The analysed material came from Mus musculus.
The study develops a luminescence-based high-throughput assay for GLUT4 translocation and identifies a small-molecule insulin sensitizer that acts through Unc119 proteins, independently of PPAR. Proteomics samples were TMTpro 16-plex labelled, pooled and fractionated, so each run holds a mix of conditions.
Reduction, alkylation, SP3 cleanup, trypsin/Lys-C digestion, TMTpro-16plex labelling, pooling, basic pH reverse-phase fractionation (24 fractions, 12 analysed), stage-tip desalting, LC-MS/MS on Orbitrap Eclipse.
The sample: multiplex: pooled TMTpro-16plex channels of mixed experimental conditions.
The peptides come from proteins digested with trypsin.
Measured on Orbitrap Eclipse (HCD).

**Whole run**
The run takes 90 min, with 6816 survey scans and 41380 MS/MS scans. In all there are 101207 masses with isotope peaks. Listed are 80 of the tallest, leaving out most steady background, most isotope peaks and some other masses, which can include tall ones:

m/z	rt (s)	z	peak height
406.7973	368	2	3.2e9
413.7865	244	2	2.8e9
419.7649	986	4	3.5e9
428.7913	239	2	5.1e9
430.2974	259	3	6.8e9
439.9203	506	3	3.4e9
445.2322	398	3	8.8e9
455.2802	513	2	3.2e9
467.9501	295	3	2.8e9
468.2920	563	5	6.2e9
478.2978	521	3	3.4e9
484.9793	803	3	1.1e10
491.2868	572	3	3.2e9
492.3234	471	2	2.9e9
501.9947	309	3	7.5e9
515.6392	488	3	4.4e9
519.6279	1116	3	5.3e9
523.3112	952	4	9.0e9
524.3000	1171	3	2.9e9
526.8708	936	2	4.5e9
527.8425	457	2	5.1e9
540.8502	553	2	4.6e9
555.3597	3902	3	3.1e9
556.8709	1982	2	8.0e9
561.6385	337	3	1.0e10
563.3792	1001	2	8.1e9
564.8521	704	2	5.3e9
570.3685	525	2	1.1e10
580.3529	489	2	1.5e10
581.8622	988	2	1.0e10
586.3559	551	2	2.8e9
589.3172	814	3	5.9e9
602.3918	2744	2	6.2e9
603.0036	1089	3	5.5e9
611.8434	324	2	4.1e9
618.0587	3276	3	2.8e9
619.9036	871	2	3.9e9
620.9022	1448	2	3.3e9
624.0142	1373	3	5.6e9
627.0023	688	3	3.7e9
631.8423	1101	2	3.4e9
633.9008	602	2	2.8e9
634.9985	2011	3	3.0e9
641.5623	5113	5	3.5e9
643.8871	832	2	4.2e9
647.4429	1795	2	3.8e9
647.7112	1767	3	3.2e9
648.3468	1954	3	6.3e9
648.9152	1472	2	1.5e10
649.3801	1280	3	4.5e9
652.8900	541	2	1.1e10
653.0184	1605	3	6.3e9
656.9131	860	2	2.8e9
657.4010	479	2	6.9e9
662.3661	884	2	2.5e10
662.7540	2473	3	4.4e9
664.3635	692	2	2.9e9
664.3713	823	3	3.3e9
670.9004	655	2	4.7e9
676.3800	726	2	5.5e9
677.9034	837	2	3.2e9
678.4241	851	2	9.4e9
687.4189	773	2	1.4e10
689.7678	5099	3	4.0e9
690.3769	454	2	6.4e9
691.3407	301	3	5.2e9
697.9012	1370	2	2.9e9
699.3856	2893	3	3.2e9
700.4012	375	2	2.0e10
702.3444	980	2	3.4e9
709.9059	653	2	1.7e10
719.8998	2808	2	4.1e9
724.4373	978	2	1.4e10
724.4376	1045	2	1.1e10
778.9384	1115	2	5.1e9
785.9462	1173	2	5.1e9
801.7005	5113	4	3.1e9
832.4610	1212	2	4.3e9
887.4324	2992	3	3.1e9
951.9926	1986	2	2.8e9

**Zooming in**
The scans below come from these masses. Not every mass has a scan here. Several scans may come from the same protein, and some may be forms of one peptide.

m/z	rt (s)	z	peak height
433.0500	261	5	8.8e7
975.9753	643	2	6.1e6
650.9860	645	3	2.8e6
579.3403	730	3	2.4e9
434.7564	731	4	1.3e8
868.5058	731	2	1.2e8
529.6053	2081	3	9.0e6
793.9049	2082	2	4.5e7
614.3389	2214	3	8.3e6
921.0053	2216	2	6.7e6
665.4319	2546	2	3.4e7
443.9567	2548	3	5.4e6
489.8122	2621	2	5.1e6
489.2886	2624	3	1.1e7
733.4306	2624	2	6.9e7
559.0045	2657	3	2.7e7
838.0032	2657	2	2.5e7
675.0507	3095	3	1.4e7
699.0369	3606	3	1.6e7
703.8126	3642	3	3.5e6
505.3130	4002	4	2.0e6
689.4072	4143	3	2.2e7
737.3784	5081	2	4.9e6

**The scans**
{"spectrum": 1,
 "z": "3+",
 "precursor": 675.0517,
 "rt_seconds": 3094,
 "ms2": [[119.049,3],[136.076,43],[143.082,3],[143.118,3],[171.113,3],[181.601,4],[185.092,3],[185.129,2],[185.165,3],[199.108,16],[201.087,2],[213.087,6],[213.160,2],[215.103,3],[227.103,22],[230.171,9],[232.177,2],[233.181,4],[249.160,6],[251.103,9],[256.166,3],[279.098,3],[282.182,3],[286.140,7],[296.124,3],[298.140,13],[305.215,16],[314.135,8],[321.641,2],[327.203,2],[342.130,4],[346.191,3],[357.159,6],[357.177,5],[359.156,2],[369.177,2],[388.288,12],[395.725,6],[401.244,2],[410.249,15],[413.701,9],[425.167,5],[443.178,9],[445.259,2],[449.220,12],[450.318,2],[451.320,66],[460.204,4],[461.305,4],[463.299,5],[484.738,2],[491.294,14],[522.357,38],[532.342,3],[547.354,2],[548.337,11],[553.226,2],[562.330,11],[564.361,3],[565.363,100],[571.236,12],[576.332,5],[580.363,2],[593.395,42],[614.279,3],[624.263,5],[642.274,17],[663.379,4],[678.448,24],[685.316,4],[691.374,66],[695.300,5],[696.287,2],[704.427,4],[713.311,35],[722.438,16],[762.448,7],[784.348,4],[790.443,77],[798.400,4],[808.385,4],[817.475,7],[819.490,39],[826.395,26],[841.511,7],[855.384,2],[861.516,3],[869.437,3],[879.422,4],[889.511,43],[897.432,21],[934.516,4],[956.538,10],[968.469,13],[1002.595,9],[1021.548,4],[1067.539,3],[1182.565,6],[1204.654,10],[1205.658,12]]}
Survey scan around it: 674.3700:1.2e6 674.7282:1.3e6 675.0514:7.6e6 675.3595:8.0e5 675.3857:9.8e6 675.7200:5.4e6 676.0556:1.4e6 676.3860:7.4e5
Ranking:
1) (+304.21)-WAEVVLSDPEAAK(+304.21) | 0.99
Fragment ions:
  451.320 y1
  522.357 y2
  593.395 y3
  722.438 y4
  819.490 y5
  410.249 y5++
  934.516 y6
  1021.548 y7
  491.294 b1
  562.330 b2
  691.374 b3
  790.443 b4
  889.511 b5
  1002.595 b6
  1204.654 b8
  704.427 y4-H2O
  401.244 y5-H2O++
  463.299 a1
  663.379 a3
  762.448 a4
  861.516 a5
  143.082 int AA
  185.092 int DP-CO
  185.165 int VL-CO
  199.108 int PE-CO
  201.087 int AE
  213.087 int DP
  213.160 int VL
  227.103 int PE
  298.140 int PEA
  342.130 int DPE
  369.177 int PEAA
  305.215 cleaved tag
  1205.658 b8 13C

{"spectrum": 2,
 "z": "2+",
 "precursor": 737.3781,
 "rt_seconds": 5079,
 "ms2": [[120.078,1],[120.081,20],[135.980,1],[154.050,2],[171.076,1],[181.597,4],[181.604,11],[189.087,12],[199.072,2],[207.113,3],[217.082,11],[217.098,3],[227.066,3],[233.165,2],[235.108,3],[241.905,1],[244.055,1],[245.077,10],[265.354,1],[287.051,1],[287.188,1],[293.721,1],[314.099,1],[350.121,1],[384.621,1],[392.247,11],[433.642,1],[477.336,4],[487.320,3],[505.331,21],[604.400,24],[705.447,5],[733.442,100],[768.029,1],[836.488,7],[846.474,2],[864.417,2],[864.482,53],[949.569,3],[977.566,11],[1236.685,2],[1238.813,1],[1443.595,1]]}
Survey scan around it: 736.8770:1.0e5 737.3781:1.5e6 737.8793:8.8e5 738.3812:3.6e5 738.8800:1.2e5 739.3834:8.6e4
Ranking:
1) (+304.21)-SLVEMIFSED | 0.99
Fragment ions:
  350.121 y3
  392.247 b1
  505.331 b2
  604.400 b3
  733.442 b4
  864.482 b5
  977.566 b6
  245.077 y2-H2O
  487.320 b2-H2O
  846.474 b5-H2O
  477.336 a2
  705.447 a4
  836.488 a5
  949.569 a6
  189.087 int SE-CO
  199.072 int SE-H2O
  207.113 int FS-CO
  217.082 int SE
  217.098 int FS-H2O
  235.108 int FS
  120.081 imm(F)

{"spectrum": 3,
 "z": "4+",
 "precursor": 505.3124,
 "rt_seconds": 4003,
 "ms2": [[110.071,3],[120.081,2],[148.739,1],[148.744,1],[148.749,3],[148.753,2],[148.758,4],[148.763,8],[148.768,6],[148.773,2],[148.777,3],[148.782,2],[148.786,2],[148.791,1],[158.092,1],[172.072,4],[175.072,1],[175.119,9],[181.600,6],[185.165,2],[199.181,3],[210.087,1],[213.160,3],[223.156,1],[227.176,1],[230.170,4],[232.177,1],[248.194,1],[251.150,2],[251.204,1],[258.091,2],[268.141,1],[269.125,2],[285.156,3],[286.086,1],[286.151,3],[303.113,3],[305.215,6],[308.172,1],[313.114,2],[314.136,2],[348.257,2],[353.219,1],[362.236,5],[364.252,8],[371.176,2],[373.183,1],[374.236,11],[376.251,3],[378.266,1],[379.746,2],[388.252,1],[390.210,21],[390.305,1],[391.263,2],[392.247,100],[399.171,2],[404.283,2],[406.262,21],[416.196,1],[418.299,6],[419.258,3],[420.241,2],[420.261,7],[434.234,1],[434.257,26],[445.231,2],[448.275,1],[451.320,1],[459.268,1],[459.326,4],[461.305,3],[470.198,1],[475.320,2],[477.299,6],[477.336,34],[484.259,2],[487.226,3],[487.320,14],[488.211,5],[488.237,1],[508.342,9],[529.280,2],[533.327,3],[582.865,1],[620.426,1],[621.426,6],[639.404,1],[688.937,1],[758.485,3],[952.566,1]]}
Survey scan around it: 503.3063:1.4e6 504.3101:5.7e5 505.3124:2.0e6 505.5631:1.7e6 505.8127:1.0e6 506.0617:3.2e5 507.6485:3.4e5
Ranking:
1) LLGNMIVIVLGHHLGK(+304.21) | 0.90
Fragment ions:
  451.320 y1
  508.342 y2
  621.426 y3
  758.485 y4
  379.746 y4++
  448.275 y5++
  952.566 y6
  533.327 y7++
  582.865 y8++
  639.404 y9++
  688.937 y10++
  227.176 b2
  529.280 b5
  199.181 a2
  110.071 imm(H)
  305.215 cleaved tag

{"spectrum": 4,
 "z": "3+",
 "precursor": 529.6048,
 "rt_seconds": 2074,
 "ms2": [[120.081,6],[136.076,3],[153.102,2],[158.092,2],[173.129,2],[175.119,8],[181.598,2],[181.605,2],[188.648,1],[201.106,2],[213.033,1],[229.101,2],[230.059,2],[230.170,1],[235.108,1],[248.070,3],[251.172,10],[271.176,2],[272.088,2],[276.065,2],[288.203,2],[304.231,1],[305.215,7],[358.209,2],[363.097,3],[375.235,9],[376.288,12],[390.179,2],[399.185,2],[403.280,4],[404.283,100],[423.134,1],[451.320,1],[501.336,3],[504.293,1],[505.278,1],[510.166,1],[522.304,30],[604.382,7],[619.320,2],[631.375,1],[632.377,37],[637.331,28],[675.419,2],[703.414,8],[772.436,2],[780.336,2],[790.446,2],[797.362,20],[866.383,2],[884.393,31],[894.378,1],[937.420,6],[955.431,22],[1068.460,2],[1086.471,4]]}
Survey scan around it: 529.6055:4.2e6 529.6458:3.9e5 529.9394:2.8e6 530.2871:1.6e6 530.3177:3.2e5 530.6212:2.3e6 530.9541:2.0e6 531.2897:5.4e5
Ranking:
1) (+304.21)-VPMASC(+57.02)DFSIR | 0.99
Fragment ions:
  175.119 y1
  288.203 y2
  375.235 y3
  522.304 y4
  637.331 y5
  797.362 y6
  399.185 y6++
  884.393 y7
  955.431 y8
  1086.471 y9
  404.283 b1
  501.336 b2
  632.377 b3
  703.414 b4
  790.446 b5
  158.092 y1-NH3
  271.176 y2-NH3
  358.209 y3-NH3
  504.293 y4-H2O
  505.278 y4-NH3
  619.320 y5-H2O
  780.336 y6-NH3
  390.179 y6-H2O++
  866.383 y7-H2O
  937.420 y8-H2O
  1068.460 y9-H2O
  772.436 b5-H2O
  376.288 a1
  604.382 a3
  675.419 a4
  201.106 int PM-CO
  229.101 int PM
  230.059 int SC(+57.02)-H2O
  235.108 int FS
  248.070 int SC(+57.02)
  276.065 int C(+57.02)D
  363.097 int SC(+57.02)D
  423.134 int C(+57.02)DF
  510.166 int SC(+57.02)DF
  120.081 imm(F)
  305.215 cleaved tag

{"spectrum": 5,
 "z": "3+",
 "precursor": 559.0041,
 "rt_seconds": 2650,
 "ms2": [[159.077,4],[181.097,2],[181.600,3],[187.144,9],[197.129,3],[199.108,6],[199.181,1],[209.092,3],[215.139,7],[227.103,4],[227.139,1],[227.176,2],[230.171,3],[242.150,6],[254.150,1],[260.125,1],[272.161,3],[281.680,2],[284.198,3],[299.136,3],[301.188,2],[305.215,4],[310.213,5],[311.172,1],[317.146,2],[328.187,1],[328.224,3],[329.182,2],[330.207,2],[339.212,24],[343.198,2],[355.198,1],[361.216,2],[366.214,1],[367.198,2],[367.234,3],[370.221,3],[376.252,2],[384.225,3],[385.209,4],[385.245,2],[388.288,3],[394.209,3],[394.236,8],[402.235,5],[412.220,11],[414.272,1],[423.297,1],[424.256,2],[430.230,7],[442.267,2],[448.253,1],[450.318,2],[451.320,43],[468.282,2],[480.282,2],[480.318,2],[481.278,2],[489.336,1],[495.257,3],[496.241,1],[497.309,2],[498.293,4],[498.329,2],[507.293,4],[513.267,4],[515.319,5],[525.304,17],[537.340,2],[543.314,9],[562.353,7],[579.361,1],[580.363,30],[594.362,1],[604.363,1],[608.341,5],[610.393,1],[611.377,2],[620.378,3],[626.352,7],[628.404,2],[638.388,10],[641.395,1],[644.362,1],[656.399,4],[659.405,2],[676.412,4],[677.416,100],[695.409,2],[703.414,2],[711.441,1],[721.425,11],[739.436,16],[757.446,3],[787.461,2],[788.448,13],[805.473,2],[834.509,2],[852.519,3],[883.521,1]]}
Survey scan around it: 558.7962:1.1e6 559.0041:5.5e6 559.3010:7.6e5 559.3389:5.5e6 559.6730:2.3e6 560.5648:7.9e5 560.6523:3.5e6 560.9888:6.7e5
Ranking:
1) TGTGLLLTLQPEK(+304.21) | 0.99
Fragment ions:
  451.320 y1
  580.363 y2
  677.416 y3
  339.212 y3++
  805.473 y4
  159.077 b2
  260.125 b3
  317.146 b4
  430.230 b5
  543.314 b6
  656.399 b7
  757.446 b8
  562.353 y2-H2O
  281.680 y2-H2O++
  659.405 y3-H2O
  330.207 y3-H2O++
  787.461 y4-H2O
  788.448 y4-NH3
  394.236 y4-H2O++
  299.136 b4-H2O
  412.220 b5-H2O
  525.304 b6-H2O
  638.388 b7-H2O
  739.436 b8-H2O
  852.519 b9-H2O
  402.235 a5
  515.319 a6
  628.404 a7
  187.144 int LT-CO
  197.129 int LT-H2O
  199.108 int PE-CO
  199.181 int LL-CO
  209.092 int PE-H2O
  215.139 int LT
  227.103 int PE
  227.176 int LL
  242.150 int LQ
  254.150 int TGL-H2O
  272.161 int TGL
  284.198 int GLL
  310.213 int LLT-H2O
  328.224 int LLT
  329.182 int GTGL
  343.198 int TLQ
  385.245 int TGLL
  305.215 cleaved tag

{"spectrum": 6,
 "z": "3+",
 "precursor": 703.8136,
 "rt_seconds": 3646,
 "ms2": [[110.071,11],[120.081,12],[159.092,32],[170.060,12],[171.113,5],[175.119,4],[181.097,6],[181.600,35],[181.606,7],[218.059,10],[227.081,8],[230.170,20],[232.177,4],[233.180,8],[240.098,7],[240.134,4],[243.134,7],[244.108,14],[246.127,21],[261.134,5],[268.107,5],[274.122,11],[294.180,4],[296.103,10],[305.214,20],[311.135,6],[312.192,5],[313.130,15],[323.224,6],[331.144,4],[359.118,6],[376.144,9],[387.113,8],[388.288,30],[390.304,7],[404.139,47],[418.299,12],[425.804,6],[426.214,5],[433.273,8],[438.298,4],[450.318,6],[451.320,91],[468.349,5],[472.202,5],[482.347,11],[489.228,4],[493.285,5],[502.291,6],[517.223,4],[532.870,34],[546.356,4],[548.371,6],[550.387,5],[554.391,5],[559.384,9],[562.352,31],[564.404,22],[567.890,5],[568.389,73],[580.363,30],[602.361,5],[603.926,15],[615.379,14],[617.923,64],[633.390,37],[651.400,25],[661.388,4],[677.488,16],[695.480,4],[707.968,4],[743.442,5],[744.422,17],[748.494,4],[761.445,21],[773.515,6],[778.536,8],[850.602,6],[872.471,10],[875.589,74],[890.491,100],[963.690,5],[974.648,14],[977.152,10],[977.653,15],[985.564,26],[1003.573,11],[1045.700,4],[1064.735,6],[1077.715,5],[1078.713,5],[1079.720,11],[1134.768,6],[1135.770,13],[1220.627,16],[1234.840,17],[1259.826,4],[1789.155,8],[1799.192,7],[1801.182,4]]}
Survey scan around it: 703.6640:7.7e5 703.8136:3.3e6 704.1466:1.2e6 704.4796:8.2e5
Ranking:
1) (+304.21)-LK(+304.21)ITAVPTLLK(+304.21) | 0.99
Fragment ions:
  451.320 y1
  564.404 y2
  677.488 y3
  778.536 y4
  875.589 y5
  438.298 y5++
  1045.700 y7
  1259.826 y9
  418.299 b1
  850.602 b2
  425.804 b2++
  963.690 b3
  482.347 b3++
  1064.735 b4
  532.870 b4++
  1135.770 b5
  568.389 b5++
  1234.840 b6
  617.923 b6++
  773.515 b9++
  559.384 b5-H2O++
  707.968 b8-H2O++
  390.304 a1
  294.180 int PTL-H2O
  312.192 int PTL
  305.214 cleaved tag

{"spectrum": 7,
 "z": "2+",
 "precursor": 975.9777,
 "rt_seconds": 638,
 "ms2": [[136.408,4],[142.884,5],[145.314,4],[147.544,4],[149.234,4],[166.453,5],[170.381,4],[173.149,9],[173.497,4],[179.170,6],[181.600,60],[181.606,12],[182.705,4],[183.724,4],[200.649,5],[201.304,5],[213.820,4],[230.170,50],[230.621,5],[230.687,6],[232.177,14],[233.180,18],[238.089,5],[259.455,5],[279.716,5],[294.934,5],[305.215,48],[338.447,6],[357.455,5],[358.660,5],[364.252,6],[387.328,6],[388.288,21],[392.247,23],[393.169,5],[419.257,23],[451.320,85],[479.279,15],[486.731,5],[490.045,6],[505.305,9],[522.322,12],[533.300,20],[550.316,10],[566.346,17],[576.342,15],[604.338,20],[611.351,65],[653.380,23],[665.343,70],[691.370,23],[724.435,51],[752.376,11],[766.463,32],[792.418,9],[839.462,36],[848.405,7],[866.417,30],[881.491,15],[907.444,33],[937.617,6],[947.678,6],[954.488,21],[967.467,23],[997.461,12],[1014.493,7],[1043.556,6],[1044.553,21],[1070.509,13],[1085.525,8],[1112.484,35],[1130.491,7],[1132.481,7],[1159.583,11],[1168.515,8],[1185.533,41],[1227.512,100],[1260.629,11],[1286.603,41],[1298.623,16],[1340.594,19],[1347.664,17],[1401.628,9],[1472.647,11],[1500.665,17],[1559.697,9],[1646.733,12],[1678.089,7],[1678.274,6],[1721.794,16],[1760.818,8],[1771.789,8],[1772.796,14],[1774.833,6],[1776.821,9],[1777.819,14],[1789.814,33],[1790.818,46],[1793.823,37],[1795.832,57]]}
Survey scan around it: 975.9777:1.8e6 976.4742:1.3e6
Ranking:
1) (+304.21)-SSADSNMDDIC(+57.02)K(+304.21) | 0.99
Fragment ions:
  451.320 y1
  611.351 y2
  724.435 y3
  839.462 y4
  954.488 y5
  1085.525 y6
  1286.603 y8
  1401.628 y9
  1559.697 y11
  392.247 b1
  479.279 b2
  550.316 b3
  665.343 b4
  752.376 b5
  866.417 b6
  997.461 b7
  1112.484 b8
  1227.512 b9
  1340.594 b10
  848.405 b6-H2O
  364.252 a1
  522.322 a3
  967.467 prec-NH3++
  305.215 cleaved tag
Apparently also in the isolation window: (+304.21)-NNASTDYDLSDK(+304.21) [z=2] - b2 533.300, y2 566.346, b3 604.338, y3 653.380, b4 691.370, y4 766.463, b5 792.418, y5 881.491, b6 907.444, y6 1044.553, b7 1070.509, y7 1159.583, b8 1185.533, y8 1260.629, b9 1298.623, y9 1347.664

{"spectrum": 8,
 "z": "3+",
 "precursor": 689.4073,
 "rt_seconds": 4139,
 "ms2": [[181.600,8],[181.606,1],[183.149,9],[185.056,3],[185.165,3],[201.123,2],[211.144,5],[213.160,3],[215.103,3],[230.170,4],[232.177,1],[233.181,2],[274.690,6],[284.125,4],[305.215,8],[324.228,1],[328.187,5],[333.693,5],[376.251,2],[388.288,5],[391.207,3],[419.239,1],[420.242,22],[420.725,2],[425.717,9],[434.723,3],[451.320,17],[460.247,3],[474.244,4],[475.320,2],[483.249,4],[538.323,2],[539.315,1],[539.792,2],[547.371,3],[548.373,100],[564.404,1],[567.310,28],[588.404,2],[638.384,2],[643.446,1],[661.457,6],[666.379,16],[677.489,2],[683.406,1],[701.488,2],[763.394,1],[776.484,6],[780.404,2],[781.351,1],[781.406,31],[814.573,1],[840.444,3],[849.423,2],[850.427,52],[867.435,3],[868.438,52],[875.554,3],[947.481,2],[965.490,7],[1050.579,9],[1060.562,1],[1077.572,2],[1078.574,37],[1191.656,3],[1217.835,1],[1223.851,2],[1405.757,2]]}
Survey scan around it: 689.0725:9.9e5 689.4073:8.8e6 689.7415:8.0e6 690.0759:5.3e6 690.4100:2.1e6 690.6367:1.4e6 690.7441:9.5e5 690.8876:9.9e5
Ranking:
1) (+304.21)-N(+0.98)FVDSPIIVDIPK(+304.21) | 0.99
Fragment ions:
  451.320 y1
  548.373 y2
  274.690 y2++
  661.457 y3
  776.484 y4
  875.554 y5
  420.242 b1
  567.310 b2
  666.379 b3
  781.406 b4
  868.438 b5
  965.490 b6
  1078.574 b7
  1191.656 b8
  1405.757 b10
  643.446 y3-H2O
  763.394 b4-H2O
  850.427 b5-H2O
  947.481 b6-H2O
  1060.562 b7-H2O
  539.315 a2
  638.384 a3
  840.444 a5
  1050.579 a7
  683.406 prec-H2O+++
  183.149 int PI-CO
  185.165 int IV-CO
  211.144 int PI
  213.160 int IV
  215.103 int VD
  324.228 int PII
  328.187 int IVD
  538.323 int PIIVD
  305.215 cleaved tag

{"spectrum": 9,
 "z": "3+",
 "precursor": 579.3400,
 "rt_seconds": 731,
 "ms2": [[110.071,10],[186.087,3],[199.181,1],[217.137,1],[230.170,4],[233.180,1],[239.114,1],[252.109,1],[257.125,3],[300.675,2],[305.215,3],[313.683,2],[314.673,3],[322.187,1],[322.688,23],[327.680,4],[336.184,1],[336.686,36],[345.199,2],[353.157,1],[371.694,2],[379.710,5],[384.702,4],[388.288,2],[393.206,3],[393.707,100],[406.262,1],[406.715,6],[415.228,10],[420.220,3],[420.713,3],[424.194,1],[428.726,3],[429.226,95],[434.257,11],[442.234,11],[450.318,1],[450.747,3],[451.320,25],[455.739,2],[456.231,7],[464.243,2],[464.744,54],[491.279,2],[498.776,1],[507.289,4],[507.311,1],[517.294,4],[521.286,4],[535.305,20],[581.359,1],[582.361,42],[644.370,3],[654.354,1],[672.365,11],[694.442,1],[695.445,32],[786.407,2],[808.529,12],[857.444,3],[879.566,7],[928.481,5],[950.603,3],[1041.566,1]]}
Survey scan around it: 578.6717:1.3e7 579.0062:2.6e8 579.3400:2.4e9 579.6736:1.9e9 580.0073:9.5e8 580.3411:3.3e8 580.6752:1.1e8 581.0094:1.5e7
Ranking:
1) (+304.21)-ETHNAAIIMK(+304.21) | 0.99
Fragment ions:
  451.320 y1
  582.361 y2
  695.445 y3
  808.529 y4
  879.566 y5
  950.603 y6
  434.257 b1
  535.305 b2
  672.365 b3
  336.686 b3++
  786.407 b4
  393.707 b4++
  857.444 b5
  429.226 b5++
  928.481 b6
  464.744 b6++
  1041.566 b7
  521.286 b7++
  517.294 b2-H2O
  654.354 b3-H2O
  327.680 b3-H2O++
  384.702 b4-H2O++
  420.220 b5-H2O++
  420.713 b5-NH3++
  455.739 b6-H2O++
  456.231 b6-NH3++
  406.262 a1
  507.311 a2
  644.370 a3
  186.087 int NA
  239.114 int TH
  252.109 int HN
  257.125 int NAA
  353.157 int THN
  424.194 int THNA
  110.071 imm(H)
  305.215 cleaved tag

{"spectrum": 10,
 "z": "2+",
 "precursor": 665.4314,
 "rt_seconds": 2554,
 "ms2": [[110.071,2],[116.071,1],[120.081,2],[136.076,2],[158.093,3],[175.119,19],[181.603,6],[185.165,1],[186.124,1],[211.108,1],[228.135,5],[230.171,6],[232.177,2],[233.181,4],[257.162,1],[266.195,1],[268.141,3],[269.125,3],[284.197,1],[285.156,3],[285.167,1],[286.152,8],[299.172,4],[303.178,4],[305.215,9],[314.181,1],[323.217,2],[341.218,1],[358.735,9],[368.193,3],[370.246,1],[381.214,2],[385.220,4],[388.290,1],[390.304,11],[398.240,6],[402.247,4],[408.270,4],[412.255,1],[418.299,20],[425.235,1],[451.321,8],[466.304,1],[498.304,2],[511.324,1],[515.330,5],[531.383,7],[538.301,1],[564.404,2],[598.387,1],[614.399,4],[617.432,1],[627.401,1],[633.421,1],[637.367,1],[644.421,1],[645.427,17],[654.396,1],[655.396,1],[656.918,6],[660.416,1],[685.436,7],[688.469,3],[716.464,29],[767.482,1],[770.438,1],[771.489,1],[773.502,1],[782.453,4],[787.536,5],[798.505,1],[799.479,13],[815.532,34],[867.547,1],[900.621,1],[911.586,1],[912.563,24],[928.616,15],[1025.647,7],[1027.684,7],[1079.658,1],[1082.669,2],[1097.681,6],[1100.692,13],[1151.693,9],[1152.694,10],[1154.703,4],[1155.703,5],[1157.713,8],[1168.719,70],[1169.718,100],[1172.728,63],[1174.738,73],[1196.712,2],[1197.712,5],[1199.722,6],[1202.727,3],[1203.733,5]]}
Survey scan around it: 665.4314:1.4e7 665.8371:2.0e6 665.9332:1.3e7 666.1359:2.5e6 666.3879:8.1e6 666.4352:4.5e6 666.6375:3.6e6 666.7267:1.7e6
Ranking:
1) (+304.21)-LLNAVIVQR | 0.99
Fragment ions:
  175.119 y1
  303.178 y2
  402.247 y3
  515.330 y4
  614.399 y5
  685.436 y6
  799.479 y7
  912.563 y8
  418.299 b1
  531.383 b2
  645.427 b3
  716.464 b4
  815.532 b5
  928.616 b6
  1027.684 b7
  158.093 y1-NH3
  285.167 y2-H2O
  286.152 y2-NH3
  385.220 y3-NH3
  498.304 y4-NH3
  782.453 y7-NH3
  798.505 b5-NH3
  911.586 b6-NH3
  390.304 a1
  617.432 a3
  688.469 a4
  787.536 a5
  900.621 a6
  656.918 prec-NH3++
  284.197 int AVI
  285.156 int NAV
  299.172 int LNA
  341.218 int IVQ
  398.240 int LNAV
  305.215 cleaved tag

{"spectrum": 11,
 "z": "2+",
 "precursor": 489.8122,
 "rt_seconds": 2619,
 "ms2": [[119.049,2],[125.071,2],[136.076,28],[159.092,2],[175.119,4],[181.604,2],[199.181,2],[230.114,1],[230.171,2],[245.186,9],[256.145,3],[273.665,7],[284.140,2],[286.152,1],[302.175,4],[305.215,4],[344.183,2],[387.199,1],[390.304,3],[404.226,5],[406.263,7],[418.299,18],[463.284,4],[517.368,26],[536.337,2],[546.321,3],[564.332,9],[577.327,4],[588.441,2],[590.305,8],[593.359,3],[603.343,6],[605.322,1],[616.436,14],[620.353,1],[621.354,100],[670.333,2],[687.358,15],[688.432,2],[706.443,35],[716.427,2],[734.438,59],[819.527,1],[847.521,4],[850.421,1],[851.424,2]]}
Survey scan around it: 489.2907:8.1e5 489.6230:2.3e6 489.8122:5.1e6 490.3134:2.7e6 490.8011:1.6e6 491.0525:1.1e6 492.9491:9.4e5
Ranking:
1) (+304.21)-TGTGLLL | 0.99
Fragment ions:
  245.186 y2
  406.263 b1
  463.284 b2
  564.332 b3
  621.354 b4
  734.438 b5
  847.521 b6
  546.321 b3-H2O
  603.343 b4-H2O
  716.427 b5-H2O
  536.337 a3
  593.359 a4
  706.443 a5
  819.527 a6
  305.215 cleaved tag

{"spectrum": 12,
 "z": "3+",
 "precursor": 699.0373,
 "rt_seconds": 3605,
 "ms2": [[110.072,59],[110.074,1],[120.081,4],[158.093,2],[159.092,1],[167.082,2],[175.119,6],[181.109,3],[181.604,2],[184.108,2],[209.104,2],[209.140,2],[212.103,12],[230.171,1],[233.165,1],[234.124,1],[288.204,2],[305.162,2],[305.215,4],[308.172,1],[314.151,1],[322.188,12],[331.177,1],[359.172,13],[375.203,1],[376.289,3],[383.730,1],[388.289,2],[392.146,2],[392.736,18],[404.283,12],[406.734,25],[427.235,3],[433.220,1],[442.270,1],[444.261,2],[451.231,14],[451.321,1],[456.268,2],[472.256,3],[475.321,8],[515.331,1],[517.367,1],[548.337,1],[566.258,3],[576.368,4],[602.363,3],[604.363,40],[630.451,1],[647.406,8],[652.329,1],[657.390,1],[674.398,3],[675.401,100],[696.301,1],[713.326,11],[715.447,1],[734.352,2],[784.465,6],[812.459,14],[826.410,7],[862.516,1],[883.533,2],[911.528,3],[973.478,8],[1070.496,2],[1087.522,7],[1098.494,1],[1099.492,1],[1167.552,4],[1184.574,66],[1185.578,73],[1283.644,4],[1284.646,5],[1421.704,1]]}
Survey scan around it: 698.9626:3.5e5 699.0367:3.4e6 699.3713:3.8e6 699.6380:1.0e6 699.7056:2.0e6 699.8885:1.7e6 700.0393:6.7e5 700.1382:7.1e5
Ranking:
1) (+304.21)-VAEAHVPNFIFDEFR | 0.99
Fragment ions:
  175.119 y1
  322.188 y2
  451.231 y3
  566.258 y4
  713.326 y5
  826.410 y6
  973.478 y7
  1087.522 y8
  1184.574 y9
  1283.644 y10
  404.283 b1
  475.321 b2
  604.363 b3
  675.401 b4
  812.459 b5
  406.734 b5++
  911.528 b6
  456.268 b6++
  158.093 y1-NH3
  305.162 y2-NH3
  433.220 y3-H2O
  696.301 y5-NH3
  1070.496 y8-NH3
  1167.552 y9-NH3
  657.390 b4-H2O
  376.289 a1
  576.368 a3
  647.406 a4
  784.465 a5
  883.533 a6
  181.109 int AH-CO
  184.108 int PN-CO
  209.104 int AH
  212.103 int PN
  308.172 int AHV
  359.172 int PNF
  375.203 int NFI
  392.146 int FDE
  472.256 int PNFI
  734.352 int PNFIFD
  110.072 imm(H)
  120.081 imm(F)
  305.215 cleaved tag
  1185.578 y9 13C
  1284.646 y10 13C

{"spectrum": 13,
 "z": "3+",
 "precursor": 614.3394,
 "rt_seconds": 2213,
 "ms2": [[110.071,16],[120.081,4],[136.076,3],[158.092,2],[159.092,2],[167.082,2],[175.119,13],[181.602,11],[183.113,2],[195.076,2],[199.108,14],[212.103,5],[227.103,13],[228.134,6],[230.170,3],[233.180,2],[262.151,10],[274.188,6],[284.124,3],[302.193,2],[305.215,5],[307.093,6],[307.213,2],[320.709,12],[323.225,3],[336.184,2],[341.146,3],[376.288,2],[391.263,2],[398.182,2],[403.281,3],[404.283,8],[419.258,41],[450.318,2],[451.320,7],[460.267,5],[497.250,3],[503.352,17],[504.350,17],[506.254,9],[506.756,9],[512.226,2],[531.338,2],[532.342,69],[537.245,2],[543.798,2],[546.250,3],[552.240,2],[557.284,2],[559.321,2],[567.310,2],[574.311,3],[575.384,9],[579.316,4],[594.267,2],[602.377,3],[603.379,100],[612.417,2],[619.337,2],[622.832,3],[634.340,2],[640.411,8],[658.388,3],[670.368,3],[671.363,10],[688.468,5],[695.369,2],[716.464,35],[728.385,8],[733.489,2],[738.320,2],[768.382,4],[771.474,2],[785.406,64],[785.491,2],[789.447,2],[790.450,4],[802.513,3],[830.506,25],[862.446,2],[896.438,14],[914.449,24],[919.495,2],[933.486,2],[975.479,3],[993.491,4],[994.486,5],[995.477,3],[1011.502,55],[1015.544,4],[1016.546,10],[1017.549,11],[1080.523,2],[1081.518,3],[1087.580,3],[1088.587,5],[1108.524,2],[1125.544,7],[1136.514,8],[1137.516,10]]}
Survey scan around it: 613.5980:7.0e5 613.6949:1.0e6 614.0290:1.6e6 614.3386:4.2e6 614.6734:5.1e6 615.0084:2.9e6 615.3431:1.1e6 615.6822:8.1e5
Ranking:
1) (+304.21)-NLALNPEGGPNWVR | 0.99
Fragment ions:
  175.119 y1
  274.188 y2
  460.267 y3
  574.311 y4
  671.363 y5
  336.184 y5++
  728.385 y6
  785.406 y7
  914.449 y8
  1011.502 y9
  506.254 y9++
  1125.544 y10
  419.258 b1
  532.342 b2
  603.379 b3
  716.464 b4
  830.506 b5
  158.092 y1-NH3
  557.284 y4-NH3
  768.382 y7-NH3
  896.438 y8-H2O
  993.491 y9-H2O
  497.250 y9-H2O++
  1108.524 y10-NH3
  391.263 a1
  504.350 a2
  575.384 a3
  688.468 a4
  802.513 a5
  199.108 int PE-CO
  212.103 int NP
  227.103 int PE
  228.134 int LN
  284.124 int PEG
  341.146 int NPE
  398.182 int PNW
  552.240 int PEGGPN
  159.092 imm(W)
  305.215 cleaved tag
  506.756 y9++ 13C

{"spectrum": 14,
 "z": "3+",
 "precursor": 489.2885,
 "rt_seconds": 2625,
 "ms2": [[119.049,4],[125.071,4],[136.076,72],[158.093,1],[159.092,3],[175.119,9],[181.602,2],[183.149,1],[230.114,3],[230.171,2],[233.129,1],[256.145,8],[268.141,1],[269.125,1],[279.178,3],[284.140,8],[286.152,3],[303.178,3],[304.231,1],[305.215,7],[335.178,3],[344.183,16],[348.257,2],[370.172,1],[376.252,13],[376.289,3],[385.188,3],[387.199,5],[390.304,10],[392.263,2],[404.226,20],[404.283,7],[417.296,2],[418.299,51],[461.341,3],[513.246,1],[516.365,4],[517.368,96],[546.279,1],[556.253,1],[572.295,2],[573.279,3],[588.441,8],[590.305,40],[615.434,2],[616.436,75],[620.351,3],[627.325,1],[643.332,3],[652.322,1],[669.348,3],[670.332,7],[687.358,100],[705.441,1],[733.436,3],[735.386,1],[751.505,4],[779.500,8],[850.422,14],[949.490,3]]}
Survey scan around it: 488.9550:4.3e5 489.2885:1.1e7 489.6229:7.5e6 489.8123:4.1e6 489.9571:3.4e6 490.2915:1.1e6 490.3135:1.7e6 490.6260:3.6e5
Ranking:
1) (+304.21)-LVVYPWTQR | 0.99
Fragment ions:
  175.119 y1
  303.178 y2
  404.226 y3
  590.305 y4
  687.358 y5
  344.183 y5++
  850.422 y6
  949.490 y7
  418.299 b1
  517.368 b2
  616.436 b3
  779.500 b4
  158.093 y1-NH3
  286.152 y2-NH3
  387.199 y3-NH3
  572.295 y4-H2O
  573.279 y4-NH3
  669.348 y5-H2O
  670.332 y5-NH3
  335.178 y5-H2O++
  390.304 a1
  588.441 a3
  751.505 a4
  230.114 int TQ
  256.145 int PW-CO
  284.140 int PW
  385.188 int PWT
  513.246 int PWTQ
  136.076 imm(Y)
  159.092 imm(W)
  305.215 cleaved tag

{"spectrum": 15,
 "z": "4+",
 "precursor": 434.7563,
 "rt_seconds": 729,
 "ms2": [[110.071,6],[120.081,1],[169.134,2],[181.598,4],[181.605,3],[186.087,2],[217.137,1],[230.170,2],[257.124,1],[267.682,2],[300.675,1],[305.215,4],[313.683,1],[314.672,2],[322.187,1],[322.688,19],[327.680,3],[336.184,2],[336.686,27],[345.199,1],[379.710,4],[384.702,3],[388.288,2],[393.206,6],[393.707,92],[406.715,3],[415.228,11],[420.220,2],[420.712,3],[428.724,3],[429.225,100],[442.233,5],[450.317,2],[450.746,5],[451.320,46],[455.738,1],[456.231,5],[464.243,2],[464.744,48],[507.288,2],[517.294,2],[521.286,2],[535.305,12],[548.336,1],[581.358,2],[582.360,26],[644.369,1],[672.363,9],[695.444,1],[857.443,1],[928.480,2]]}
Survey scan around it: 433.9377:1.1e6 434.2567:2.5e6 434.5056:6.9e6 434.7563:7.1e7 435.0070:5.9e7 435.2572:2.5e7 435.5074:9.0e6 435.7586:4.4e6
The same neutral mass as scan 9, at another charge and at about the same time. Shared peaks include scan 9's b5, b5++, b6, b6++, b7++, y1, y2 and y3.
Ranking:
1) (+304.21)-ETHNAAIIMK(+304.21) | 0.99
Fragment ions:
  451.320 y1
  582.360 y2
  695.444 y3
  535.305 b2
  672.363 b3
  336.686 b3++
  393.707 b4++
  857.443 b5
  429.225 b5++
  928.480 b6
  464.744 b6++
  521.286 b7++
  517.294 b2-H2O
  327.680 b3-H2O++
  384.702 b4-H2O++
  420.220 b5-H2O++
  420.712 b5-NH3++
  455.738 b6-H2O++
  456.231 b6-NH3++
  644.369 a3
  186.087 int NA
  257.124 int NAA
  110.071 imm(H)
  305.215 cleaved tag

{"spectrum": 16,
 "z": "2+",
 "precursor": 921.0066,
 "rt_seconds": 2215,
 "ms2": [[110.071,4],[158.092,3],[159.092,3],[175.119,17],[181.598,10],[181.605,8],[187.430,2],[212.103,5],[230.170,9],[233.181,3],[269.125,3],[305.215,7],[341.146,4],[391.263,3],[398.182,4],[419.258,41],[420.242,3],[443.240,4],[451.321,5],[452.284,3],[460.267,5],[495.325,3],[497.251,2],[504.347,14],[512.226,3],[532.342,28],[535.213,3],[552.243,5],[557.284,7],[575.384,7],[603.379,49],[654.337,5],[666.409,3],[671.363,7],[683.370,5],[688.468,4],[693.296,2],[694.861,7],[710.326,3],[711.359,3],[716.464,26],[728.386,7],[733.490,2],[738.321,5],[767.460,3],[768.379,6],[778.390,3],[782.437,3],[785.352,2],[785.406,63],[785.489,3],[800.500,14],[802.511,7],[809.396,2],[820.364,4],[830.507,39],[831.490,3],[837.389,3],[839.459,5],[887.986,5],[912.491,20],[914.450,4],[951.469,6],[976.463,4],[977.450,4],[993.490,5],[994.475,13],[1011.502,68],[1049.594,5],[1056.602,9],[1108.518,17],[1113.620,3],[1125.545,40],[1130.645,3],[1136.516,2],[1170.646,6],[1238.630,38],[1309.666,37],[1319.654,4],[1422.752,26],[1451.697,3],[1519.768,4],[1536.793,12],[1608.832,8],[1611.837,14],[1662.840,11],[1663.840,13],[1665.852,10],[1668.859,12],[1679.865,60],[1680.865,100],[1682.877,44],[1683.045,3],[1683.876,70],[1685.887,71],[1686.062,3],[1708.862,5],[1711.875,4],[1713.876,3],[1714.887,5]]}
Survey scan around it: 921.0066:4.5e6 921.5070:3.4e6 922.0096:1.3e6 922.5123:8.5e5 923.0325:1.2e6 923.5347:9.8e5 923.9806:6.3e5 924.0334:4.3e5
Same neutral mass as scan 13, at another charge and at about the same time. Shared peaks include scan 13's y1, y3, y5, y6, y7, y8, y9 and y10.
Ranking:
1) (+304.21)-NLALNPEGGPNWVR | 0.99
Fragment ions:
  175.119 y1
  460.267 y3
  671.363 y5
  728.386 y6
  785.406 y7
  914.450 y8
  1011.502 y9
  1125.545 y10
  1238.630 y11
  1309.666 y12
  1422.752 y13
  419.258 b1
  532.342 b2
  603.379 b3
  716.464 b4
  830.507 b5
  1056.602 b7
  1113.620 b8
  1170.646 b9
  158.092 y1-NH3
  443.240 y3-NH3
  557.284 y4-NH3
  654.337 y5-NH3
  711.359 y6-NH3
  768.379 y7-NH3
  993.490 y9-H2O
  994.475 y9-NH3
  497.251 y9-H2O++
  1108.518 y10-NH3
  391.263 a1
  504.347 a2
  575.384 a3
  688.468 a4
  802.511 a5
  912.491 prec-NH3++
  212.103 int NP
  269.125 int GPN
  341.146 int NPE
  398.182 int PNW
  552.243 int PEGGPN
  159.092 imm(W)
  305.215 cleaved tag

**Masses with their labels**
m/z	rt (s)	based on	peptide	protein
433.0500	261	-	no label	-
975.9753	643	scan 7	(+304.21)-SSADSNMDDIC(+57.02)K(+304.21)	Washc5
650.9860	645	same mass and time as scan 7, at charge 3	(+304.21)-SSADSNMDDIC(+57.02)K(+304.21)	Washc5
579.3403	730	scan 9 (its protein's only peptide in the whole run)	(+304.21)-ETHNAAIIMK(+304.21)	Gmfb (rests on one peptide)
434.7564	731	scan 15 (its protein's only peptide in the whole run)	(+304.21)-ETHNAAIIMK(+304.21)	Gmfb (rests on one peptide)
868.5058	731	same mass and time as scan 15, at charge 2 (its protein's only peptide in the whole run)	(+304.21)-ETHNAAIIMK(+304.21)	Gmfb (rests on one peptide)
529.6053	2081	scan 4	(+304.21)-VPMASC(+57.02)DFSIR	Gba1
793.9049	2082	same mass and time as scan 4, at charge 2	(+304.21)-VPMASC(+57.02)DFSIR	Gba1
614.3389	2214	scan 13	(+304.21)-NLALNPEGGPNWVR	Gba1
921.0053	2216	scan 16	(+304.21)-NLALNPEGGPNWVR	Gba1
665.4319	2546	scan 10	(+304.21)-LLNAVIVQR	Nsfl1c
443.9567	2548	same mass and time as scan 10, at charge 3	(+304.21)-LLNAVIVQR	Nsfl1c
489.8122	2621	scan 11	(+304.21)-TGTGLLL	Gba1
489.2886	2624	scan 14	(+304.21)-LVVYPWTQR	Hbb-bs (or a close relative)
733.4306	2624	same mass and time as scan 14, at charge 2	(+304.21)-LVVYPWTQR	Hbb-bs (or a close relative)
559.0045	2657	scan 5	TGTGLLLTLQPEK(+304.21)	Gba1
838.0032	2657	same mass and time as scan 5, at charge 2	TGTGLLLTLQPEK(+304.21)	Gba1
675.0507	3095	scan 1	(+304.21)-WAEVVLSDPEAAK(+304.21)	Gba1
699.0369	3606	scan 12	(+304.21)-VAEAHVPNFIFDEFR	Washc5
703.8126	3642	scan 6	(+304.21)-LK(+304.21)ITAVPTLLK(+304.21)	Txndc17
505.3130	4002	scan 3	LLGNMIVIVLGHHLGK(+304.21)	Hbb-bs
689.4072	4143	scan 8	(+304.21)-N(+0.98)FVDSPIIVDIPK(+304.21)	Gba1
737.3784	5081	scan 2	(+304.21)-SLVEMIFSED	Txndc17

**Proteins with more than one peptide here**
- Scans 1, 4, 5, 8, 11, 13 and 16: 6 peptides of Lysosomal acid glucosylceramidase (Gba1, P17439). These scans cover residues 80-92, 140-150, 309-321 and 400-426 of its 515 residues.
- Scans 2 and 6: 2 peptides of Thioredoxin domain-containing protein 17 (Txndc17, Q9CQM5). These scans cover residues 88-98 and 114-123 of its 123 residues.
- Scans 3 and 14: 2 peptides of Beta-globin (Hbb-bs, A8DUK4). These scans cover residues 33-41 and 106-121 of its 147 residues. 1 of the peptides could also come from a close relative.
- Scans 7 and 12: 2 peptides of WASH complex subunit 5 (Washc5, Q8C2E7). These scans cover residues 177-188 and 1142-1156 of its 1159 residues.